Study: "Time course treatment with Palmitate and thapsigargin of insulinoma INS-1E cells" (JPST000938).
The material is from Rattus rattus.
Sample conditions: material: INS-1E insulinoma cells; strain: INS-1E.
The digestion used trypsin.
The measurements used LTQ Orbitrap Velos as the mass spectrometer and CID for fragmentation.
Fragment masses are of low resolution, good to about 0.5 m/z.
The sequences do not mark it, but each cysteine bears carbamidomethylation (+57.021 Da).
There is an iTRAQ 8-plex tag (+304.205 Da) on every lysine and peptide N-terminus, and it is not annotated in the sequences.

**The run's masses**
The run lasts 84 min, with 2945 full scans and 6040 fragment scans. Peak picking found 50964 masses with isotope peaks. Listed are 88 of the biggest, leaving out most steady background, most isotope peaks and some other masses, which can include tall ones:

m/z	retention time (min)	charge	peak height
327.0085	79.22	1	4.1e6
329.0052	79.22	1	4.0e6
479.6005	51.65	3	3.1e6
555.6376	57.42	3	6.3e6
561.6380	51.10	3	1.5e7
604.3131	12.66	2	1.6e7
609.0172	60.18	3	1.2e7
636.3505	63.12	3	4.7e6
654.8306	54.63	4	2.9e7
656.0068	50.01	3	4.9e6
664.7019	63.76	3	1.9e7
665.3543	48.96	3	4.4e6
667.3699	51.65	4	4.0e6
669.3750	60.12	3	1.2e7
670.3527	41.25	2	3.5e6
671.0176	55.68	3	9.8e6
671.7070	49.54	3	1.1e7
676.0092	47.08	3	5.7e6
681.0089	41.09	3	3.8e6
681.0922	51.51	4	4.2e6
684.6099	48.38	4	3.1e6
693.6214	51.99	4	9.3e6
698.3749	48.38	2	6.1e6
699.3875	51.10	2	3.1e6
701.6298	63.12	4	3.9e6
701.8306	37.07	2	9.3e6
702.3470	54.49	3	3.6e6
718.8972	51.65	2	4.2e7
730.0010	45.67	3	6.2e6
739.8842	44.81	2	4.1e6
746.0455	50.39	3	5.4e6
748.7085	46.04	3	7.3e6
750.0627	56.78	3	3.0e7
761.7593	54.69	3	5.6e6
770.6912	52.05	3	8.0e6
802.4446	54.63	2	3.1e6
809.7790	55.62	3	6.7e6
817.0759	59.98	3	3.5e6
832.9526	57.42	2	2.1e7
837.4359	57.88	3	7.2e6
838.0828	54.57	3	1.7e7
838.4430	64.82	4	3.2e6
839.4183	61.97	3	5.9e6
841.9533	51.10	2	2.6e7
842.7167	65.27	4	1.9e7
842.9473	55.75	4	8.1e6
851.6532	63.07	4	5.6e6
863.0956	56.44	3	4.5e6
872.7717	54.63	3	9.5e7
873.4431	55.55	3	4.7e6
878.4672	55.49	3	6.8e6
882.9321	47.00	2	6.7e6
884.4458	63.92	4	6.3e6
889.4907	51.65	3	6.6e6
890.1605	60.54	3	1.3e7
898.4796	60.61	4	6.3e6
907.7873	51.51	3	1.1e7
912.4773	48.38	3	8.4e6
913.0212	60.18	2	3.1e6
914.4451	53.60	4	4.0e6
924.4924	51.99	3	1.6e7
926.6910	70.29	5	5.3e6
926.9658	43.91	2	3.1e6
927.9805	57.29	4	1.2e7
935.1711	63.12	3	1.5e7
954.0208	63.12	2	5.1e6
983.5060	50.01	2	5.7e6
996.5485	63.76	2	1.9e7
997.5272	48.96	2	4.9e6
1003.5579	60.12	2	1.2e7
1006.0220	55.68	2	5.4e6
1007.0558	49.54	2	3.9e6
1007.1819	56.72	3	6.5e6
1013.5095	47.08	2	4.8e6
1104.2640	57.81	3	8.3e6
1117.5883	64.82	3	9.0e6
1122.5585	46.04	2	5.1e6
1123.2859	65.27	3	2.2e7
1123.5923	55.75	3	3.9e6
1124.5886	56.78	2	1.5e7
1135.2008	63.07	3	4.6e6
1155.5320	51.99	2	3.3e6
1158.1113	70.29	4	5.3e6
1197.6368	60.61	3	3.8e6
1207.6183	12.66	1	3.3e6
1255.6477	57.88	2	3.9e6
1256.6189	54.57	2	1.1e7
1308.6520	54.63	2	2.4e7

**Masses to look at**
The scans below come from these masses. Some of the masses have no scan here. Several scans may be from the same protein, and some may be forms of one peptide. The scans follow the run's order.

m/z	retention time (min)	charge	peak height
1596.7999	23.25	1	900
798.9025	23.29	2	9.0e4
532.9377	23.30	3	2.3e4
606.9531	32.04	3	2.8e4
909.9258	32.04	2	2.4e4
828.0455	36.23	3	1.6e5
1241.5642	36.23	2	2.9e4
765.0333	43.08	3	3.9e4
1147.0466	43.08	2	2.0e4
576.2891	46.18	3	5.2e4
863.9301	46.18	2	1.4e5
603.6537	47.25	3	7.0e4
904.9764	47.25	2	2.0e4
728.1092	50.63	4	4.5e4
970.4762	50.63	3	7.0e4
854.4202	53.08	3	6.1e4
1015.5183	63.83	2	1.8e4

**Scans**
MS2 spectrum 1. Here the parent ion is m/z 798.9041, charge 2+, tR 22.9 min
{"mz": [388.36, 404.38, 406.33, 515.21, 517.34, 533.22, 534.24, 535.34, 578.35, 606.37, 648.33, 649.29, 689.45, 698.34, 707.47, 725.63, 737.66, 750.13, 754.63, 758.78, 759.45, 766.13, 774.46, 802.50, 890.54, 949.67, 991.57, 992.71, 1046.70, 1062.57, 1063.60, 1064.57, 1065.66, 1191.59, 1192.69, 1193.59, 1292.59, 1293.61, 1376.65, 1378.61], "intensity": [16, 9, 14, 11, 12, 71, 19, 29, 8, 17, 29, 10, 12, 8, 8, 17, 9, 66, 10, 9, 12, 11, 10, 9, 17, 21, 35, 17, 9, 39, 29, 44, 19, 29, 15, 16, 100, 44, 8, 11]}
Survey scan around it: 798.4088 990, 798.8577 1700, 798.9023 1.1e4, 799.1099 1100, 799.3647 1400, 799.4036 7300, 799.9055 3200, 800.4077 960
Peaks accounted for: 404.38 = y3 | 533.22 = y4 | 648.33 = y5 | 890.54 = y7 | 991.57 = y8 | 1062.57 = y9 | 1191.59 = y10 | 406.33 = b1 | 535.34 = b2 | 606.37 = b3 | 707.47 = b4 | 949.67 = b6 | 1064.57 = b7 | 1193.59 = b8 | 515.21 = y4-H2O | 759.45 = y6-H2O | 517.34 = b2-H2O | 689.45 = b4-H2O | 802.50 = b5-H2O | 578.35 = a3 | 534.24 = y4 isotope | 649.29 = y5 isotope | 992.71 = y8 isotope | 1063.60 = y9 isotope | 1065.66 = b7 isotope | 1192.69 = y10 isotope
Peptide: TEATLEDEQTR
Estimated confidence: secure, 99%
Other candidates: none close
Source protein: Ribosome-binding protein 1 (Rrbp1, F1M853, Rattus norvegicus)

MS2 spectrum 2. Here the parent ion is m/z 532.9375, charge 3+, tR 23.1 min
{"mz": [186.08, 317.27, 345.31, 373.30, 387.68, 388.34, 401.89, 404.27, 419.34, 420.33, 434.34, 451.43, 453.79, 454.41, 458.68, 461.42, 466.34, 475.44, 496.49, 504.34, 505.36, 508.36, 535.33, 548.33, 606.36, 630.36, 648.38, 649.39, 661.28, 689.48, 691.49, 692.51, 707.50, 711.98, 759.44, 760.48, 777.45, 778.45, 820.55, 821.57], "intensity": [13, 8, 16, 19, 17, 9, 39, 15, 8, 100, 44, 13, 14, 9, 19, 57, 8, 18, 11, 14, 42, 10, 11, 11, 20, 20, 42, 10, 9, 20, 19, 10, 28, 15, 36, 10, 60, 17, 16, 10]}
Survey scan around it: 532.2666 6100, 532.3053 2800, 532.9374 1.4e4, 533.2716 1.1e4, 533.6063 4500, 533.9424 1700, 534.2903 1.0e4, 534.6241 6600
The same neutral mass as scan 1, in a different charge state and at about the same time. Shared peaks include that scan's b2, b3, b4, y3 and y5.
Peaks accounted for: 404.27 = y3 | 648.38 = y5 | 777.45 = y6 | 496.49 = y8 2+ | 535.33 = b2 | 606.36 = b3 | 707.50 = b4 | 820.55 = b5 | 475.44 = b6 2+ | 711.98 = b10 2+ | 630.36 = y5-H2O | 689.48 = b4-H2O | 401.89 = b5-H2O 2+ | 466.34 = b6-H2O 2+ | 649.39 = y5 isotope | 778.45 = y6 isotope | 821.57 = b5 isotope
Peptide: TEATLEDEQTR
Estimated confidence: secure, 99%
Other candidates: none close
Source protein: Ribosome-binding protein 1 (Rrbp1, F1M853, Rattus norvegicus)

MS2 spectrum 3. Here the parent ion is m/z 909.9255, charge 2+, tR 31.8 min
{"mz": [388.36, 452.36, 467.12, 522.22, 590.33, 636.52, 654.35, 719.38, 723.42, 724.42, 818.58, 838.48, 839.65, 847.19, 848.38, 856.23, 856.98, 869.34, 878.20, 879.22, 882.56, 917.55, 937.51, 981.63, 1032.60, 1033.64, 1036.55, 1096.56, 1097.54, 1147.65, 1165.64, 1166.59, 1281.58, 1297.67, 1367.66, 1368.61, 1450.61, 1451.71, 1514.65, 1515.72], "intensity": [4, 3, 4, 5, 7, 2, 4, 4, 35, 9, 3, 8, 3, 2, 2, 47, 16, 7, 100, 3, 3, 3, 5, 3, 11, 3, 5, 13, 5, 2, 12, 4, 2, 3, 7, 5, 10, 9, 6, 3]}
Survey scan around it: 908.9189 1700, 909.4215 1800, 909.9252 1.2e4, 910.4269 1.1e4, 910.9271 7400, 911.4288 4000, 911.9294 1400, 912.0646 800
Peaks accounted for: 522.22 = y4 | 723.42 = y6 | 838.48 = y7 | 937.51 = y8 | 1036.55 = y9 | 1165.64 = y10 | 1367.66 = y12 | 452.36 = b1 | 654.35 = b3 | 882.56 = b5 | 981.63 = b6 | 1096.56 = b7 | 1297.67 = b9 | 1147.65 = y10-H2O | 724.42 = y6 isotope | 839.65 = y7 isotope | 1097.54 = b7 isotope | 1368.61 = y12 isotope
Peptide: M(ox)SDEVVDSNPYSR
Estimated confidence: secure, 99%
Other candidates: none close
Source protein: Ubiquitin-like modifier-activating enzyme 5 (Uba5, Q5M7A4, Rattus norvegicus)

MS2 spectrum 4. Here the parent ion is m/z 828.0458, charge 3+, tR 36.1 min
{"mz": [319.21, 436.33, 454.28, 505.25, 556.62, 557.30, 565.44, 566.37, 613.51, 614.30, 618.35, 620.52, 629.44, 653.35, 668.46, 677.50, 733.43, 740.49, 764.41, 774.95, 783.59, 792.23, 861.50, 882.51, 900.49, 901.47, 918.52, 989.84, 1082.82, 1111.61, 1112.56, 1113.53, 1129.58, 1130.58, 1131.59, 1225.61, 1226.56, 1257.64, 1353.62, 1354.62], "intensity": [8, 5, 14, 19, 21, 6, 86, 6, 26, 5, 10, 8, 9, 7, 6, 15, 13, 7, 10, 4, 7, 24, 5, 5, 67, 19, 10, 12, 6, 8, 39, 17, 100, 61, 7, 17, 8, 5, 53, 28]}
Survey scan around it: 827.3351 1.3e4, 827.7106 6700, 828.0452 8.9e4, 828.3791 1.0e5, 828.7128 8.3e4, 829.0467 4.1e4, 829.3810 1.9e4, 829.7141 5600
Peaks accounted for: 319.21 = y3 | 505.25 = y5 | 618.35 = y6 | 733.43 = y7 | 861.50 = y8 | 918.52 = y9 | 1129.58 = y11 | 565.44 = y11 2+ | 1257.64 = y12 | 629.44 = y12 2+ | 792.23 = y15 2+ | 653.35 = b3 | 740.49 = b4 | 900.49 = b5 | 1112.56 = b7 | 1225.61 = b8 | 613.51 = b8 2+ | 1353.62 = b9 | 989.84 = b15 2+ | 1082.82 = b17 2+ | 1111.61 = y11-H2O | 620.52 = y12-H2O 2+ | 882.51 = b5-H2O | 1113.53 = b7 isotope | 1130.58 = y11 isotope | 1226.56 = b8 isotope | 1354.62 = b9 isotope
Peptide: STCSCPDLQPNGQDLGESGR
Estimated confidence: secure, 99%
Other candidates: none close
Source protein: Nardilysin (Nrdc, P47245, Rattus norvegicus)

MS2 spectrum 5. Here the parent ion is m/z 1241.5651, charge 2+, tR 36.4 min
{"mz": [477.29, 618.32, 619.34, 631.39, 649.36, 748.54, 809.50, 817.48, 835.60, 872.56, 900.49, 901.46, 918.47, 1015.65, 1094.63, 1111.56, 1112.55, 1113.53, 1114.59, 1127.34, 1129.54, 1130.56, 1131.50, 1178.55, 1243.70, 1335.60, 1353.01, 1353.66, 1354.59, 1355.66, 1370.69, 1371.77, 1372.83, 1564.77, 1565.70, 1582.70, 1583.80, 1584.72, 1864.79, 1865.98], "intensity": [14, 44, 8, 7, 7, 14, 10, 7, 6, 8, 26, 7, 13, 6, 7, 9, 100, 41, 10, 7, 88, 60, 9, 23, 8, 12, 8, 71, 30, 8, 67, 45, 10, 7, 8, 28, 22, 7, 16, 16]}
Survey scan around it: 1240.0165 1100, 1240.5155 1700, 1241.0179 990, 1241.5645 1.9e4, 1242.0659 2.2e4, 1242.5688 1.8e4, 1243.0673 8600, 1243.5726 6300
The same neutral mass as scan 4, at another charge and at about the same time. The peaks in common include scan 4's b5, b7, b9, y6, y9 and y11.
Peaks accounted for: 618.32 = y6 | 918.47 = y9 | 1129.54 = y11 | 1370.69 = y13 | 1582.70 = y15 | 900.49 = b5 | 1112.55 = b7 | 1353.66 = b9 | 1864.79 = b14 | 1015.65 = y10-NH3 | 1111.56 = y11-H2O | 1094.63 = b7-H2O | 1335.60 = b9-H2O | 619.34 = y6 isotope | 1113.53 = b7 isotope | 1130.56 = y11 isotope | 1354.59 = b9 isotope | 1371.77 = y13 isotope | 1583.80 = y15 isotope | 1865.98 = b14 isotope
Peptide: STCSCPDLQPNGQDLGESGR
Estimated confidence: probable, 90%
Other candidates: none close
Source protein: Nardilysin (Nrdc, P47245, Rattus norvegicus)

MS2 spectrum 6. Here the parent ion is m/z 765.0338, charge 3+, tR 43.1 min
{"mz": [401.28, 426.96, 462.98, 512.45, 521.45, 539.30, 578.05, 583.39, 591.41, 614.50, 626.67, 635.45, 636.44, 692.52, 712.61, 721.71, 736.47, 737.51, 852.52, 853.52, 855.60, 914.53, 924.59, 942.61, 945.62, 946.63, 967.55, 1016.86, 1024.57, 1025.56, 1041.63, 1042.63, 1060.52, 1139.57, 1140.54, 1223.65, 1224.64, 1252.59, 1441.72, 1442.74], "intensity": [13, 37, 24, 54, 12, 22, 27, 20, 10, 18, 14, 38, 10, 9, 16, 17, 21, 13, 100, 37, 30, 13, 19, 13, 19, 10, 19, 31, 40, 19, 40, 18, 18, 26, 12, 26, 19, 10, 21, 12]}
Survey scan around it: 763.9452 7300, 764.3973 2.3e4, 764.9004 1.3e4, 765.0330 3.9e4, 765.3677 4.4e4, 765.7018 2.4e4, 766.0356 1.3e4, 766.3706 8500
Peaks accounted for: 539.30 = y4 | 852.52 = y7 | 426.96 = y7 2+ | 967.55 = y8 | 1024.57 = y9 | 1139.57 = y10 | 1252.59 = y11 | 591.41 = b3 | 692.52 = b4 | 855.60 = b5 | 942.61 = b6 | 1041.63 = b7 | 578.05 = b8 2+ | 635.45 = b9 2+ | 1441.72 = b11 | 721.71 = b11 2+ | 1016.86 = b16 2+ | 924.59 = b6-H2O | 712.61 = b11-H2O 2+ | 521.45 = b7 2+ or y4-H2O | 626.67 = b9-H2O 2+ or y11 2+ | 853.52 = y7 isotope | 1025.56 = y9 isotope | 1042.63 = b7 isotope | 1140.54 = y10 isotope | 1442.74 = b11 isotope
Peptide: GTQTYSVLDGDPSENYSR
Estimated confidence: secure, 99%
Other candidates: none close
Source protein: DNA mismatch repair protein (Msh6, D4A0U9, Rattus norvegicus)

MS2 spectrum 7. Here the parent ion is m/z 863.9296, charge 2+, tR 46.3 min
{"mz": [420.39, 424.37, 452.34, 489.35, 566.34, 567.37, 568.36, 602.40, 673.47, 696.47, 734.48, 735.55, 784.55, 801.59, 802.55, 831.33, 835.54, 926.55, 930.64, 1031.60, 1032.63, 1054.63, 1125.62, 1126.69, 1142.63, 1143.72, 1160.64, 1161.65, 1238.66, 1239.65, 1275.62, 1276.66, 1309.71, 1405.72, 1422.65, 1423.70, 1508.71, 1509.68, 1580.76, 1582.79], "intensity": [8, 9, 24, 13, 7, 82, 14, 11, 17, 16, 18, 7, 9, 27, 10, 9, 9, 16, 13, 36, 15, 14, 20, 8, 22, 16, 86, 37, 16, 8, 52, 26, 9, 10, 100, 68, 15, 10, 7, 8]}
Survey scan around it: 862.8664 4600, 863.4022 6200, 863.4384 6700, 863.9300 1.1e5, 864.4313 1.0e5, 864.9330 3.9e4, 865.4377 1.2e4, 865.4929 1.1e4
Peaks accounted for: 489.35 = y4 | 602.40 = y5 | 673.47 = y6 | 801.59 = y7 | 930.64 = y8 | 1031.60 = y9 | 1160.64 = y10 | 1275.62 = y11 | 452.34 = b1 | 567.37 = b2 | 696.47 = b3 | 926.55 = b5 | 1054.63 = b6 | 1125.62 = b7 | 1238.66 = b8 | 1309.71 = b9 | 784.55 = y7-NH3 | 1142.63 = y10-H2O | 1405.72 = b10-H2O | 424.37 = a1 | 568.36 = b2 isotope | 802.55 = y7 isotope | 1032.63 = y9 isotope | 1126.69 = b7 isotope | 1143.72 = y10-H2O isotope | 1161.65 = y10 isotope | 1239.65 = b8 isotope | 1276.66 = y11 isotope
Peptide: FDETEQALANER
Estimated confidence: secure, 99%
Other candidates: none close
Source protein: Probable ATP-dependent RNA helicase DDX46 (Ddx46, Q62780, Rattus norvegicus)

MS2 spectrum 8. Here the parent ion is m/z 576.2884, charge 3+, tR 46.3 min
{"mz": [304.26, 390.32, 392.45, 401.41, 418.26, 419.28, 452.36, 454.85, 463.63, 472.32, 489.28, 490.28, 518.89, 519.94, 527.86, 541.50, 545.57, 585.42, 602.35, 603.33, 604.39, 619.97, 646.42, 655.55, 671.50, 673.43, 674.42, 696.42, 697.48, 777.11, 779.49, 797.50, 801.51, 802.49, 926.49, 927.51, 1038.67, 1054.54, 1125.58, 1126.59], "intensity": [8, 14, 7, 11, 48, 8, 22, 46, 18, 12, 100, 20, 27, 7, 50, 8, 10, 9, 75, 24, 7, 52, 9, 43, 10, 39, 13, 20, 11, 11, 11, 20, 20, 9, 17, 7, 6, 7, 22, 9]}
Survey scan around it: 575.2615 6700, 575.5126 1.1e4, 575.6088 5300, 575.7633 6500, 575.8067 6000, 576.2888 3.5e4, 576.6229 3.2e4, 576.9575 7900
The same neutral mass as scan 7, at another charge and at about the same time. Shared peaks include that scan's b3, b5, b6, b7, y4, y5, y6 and y7.
Peaks accounted for: 304.26 = y2 | 418.26 = y3 | 489.28 = y4 | 602.35 = y5 | 673.43 = y6 | 801.51 = y7 | 401.41 = y7 2+ | 452.36 = b1 | 696.42 = b3 | 797.50 = b4 | 926.49 = b5 | 1054.54 = b6 | 527.86 = b6 2+ | 1125.58 = b7 | 619.97 = b8 2+ | 655.55 = b9 2+ | 777.11 = b11 2+ | 472.32 = y4-NH3 | 585.42 = y5-NH3 | 392.45 = y7-H2O 2+ | 779.49 = b4-H2O | 518.89 = b6-H2O 2+ | 646.42 = b9-H2O 2+ | 419.28 = y3 isotope | 490.28 = y4 isotope | 603.33 = y5 isotope | 674.42 = y6 isotope | 697.48 = b3 isotope | 802.49 = y7 isotope | 927.51 = b5 isotope | 1126.59 = b7 isotope
Peptide: FDETEQALANER
Estimated confidence: secure, 99%
Other candidates: none close
Source protein: Probable ATP-dependent RNA helicase DDX46 (Ddx46, Q62780, Rattus norvegicus)

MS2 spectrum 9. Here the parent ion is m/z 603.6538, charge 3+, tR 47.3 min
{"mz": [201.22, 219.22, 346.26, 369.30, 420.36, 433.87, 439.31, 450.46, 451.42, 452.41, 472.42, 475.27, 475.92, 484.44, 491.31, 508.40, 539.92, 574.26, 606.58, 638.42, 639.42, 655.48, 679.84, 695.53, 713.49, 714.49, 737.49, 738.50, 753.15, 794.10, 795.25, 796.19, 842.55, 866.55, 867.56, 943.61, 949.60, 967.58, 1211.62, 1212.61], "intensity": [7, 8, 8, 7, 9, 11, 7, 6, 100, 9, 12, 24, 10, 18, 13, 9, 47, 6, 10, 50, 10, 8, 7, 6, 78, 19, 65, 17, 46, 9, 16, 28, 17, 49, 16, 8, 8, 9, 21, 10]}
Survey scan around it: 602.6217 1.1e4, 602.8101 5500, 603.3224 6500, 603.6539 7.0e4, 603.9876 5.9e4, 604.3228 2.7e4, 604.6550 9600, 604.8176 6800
Peaks accounted for: 451.42 = y1 | 713.49 = y3 | 842.55 = y4 | 943.61 = y5 | 472.42 = y5 2+ | 420.36 = b1 | 491.31 = b2 | 638.42 = b3 | 737.49 = b4 | 369.30 = b4 2+ | 866.55 = b5 | 433.87 = b5 2+ | 967.58 = b6 | 484.44 = b6 2+ | 1211.62 = b8 | 606.58 = b8 2+ | 679.84 = b9 2+ | 949.60 = b6-H2O | 475.27 = b6-H2O 2+ | 539.92 = b7-H2O 2+ | 452.41 = y1 isotope | 639.42 = b3 isotope | 714.49 = y3 isotope | 738.50 = b4 isotope | 867.56 = b5 isotope | 1212.61 = b8 isotope
Peptide: DAFVETEDFK
Estimated confidence: secure, 99%
Other candidates: none close
Source protein: Sphingomyelin phosphodiesterase 2 (Smpd2, Q9ET64, Rattus norvegicus)

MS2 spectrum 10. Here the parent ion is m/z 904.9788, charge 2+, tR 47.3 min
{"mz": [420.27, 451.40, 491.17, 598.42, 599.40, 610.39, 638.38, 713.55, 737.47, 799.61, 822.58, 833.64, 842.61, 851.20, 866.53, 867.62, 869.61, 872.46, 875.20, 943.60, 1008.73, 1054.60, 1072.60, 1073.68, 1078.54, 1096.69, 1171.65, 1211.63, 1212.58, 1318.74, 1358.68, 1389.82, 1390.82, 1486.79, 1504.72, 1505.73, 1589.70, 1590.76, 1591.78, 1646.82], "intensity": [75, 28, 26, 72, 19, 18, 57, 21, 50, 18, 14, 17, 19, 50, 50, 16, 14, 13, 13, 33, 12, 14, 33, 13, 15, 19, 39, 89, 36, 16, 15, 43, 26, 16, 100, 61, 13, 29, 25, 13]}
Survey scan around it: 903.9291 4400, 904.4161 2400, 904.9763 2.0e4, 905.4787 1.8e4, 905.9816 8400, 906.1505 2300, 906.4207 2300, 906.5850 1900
Same neutral mass as scan 9, in a different charge state and at about the same time. Recurring here: that scan's b3, b4, b5, b8, y1, y3, y4 and y5.
Peaks accounted for: 451.40 = y1 | 598.42 = y2 | 713.55 = y3 | 842.61 = y4 | 943.60 = y5 | 1072.60 = y6 | 1171.65 = y7 | 1318.74 = y8 | 1389.82 = y9 | 420.27 = b1 | 638.38 = b3 | 737.47 = b4 | 866.53 = b5 | 1096.69 = b7 | 1211.63 = b8 | 1358.68 = b9 | 1054.60 = y6-H2O | 1078.54 = b7-H2O | 610.39 = a3 | 599.40 = y2 isotope | 867.62 = b5 isotope | 1073.68 = y6 isotope | 1212.58 = b8 isotope | 1390.82 = y9 isotope
Peptide: DAFVETEDFK
Estimated confidence: secure, 99%
Other candidates: none close
Source protein: Sphingomyelin phosphodiesterase 2 (Smpd2, Q9ET64, Rattus norvegicus)

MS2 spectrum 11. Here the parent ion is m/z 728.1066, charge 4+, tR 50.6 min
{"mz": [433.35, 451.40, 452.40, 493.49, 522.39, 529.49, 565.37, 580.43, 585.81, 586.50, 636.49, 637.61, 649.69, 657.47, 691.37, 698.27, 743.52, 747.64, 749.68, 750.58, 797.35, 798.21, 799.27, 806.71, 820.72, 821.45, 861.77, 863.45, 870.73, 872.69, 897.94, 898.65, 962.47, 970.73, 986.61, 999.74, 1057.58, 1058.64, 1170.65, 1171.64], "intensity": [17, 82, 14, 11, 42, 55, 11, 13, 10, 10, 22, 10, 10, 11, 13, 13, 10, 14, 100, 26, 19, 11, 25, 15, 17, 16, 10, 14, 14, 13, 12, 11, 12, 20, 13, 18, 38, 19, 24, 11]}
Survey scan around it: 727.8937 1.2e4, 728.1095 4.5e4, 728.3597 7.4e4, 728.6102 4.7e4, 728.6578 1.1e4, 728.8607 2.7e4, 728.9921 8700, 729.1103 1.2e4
Peaks accounted for: 451.40 = y1 | 522.39 = y2 | 636.49 = y3 | 821.45 = y5 | 657.47 = y9 2+ | 806.71 = y12 2+ | 870.73 = y13 2+ | 962.47 = y15 2+ | 433.35 = b1 | 580.43 = b2 | 743.52 = b3 | 986.61 = b5 | 1057.58 = b6 | 529.49 = b6 2+ | 1170.65 = b7 | 749.68 = b10 2+ | 799.27 = b11 2+ | 872.69 = b12 2+ | 452.40 = y1 isotope | 637.61 = y3 isotope | 1058.64 = b6 isotope | 1171.64 = b7 isotope
Peptide: QFYDQALQQAVM(ox)DDDANNAK
Estimated confidence: secure, 99%
Other candidates: none close
Source protein: CD81 antigen (Cd81, Q62745, Rattus norvegicus)

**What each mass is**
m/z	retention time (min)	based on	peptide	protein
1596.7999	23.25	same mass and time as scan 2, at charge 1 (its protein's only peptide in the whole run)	TEATLEDEQTR	Rrbp1 (rests on one peptide)
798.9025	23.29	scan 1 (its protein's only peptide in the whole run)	TEATLEDEQTR	Rrbp1 (rests on one peptide)
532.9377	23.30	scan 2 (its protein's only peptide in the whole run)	TEATLEDEQTR	Rrbp1 (rests on one peptide)
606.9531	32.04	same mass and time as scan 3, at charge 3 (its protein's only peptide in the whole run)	M(ox)SDEVVDSNPYSR	Uba5 (rests on one peptide)
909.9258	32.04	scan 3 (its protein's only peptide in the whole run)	M(ox)SDEVVDSNPYSR	Uba5 (rests on one peptide)
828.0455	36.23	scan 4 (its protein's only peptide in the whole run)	STCSCPDLQPNGQDLGESGR	Nrdc (rests on one peptide)
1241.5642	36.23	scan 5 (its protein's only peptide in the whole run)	STCSCPDLQPNGQDLGESGR	Nrdc (rests on one peptide)
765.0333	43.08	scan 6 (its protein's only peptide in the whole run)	GTQTYSVLDGDPSENYSR	Msh6 (rests on one peptide)
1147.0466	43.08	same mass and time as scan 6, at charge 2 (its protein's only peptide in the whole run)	GTQTYSVLDGDPSENYSR	Msh6 (rests on one peptide)
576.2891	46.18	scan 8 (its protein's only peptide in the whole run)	FDETEQALANER	Ddx46 (rests on one peptide)
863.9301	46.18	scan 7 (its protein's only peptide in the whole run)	FDETEQALANER	Ddx46 (rests on one peptide)
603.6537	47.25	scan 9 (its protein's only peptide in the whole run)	DAFVETEDFK	Smpd2 (rests on one peptide)
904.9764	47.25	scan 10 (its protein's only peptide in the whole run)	DAFVETEDFK	Smpd2 (rests on one peptide)
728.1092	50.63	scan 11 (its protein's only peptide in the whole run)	QFYDQALQQAVM(ox)DDDANNAK	Cd81 (rests on one peptide)
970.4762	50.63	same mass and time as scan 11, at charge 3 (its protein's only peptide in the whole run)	QFYDQALQQAVM(ox)DDDANNAK	Cd81 (rests on one peptide)
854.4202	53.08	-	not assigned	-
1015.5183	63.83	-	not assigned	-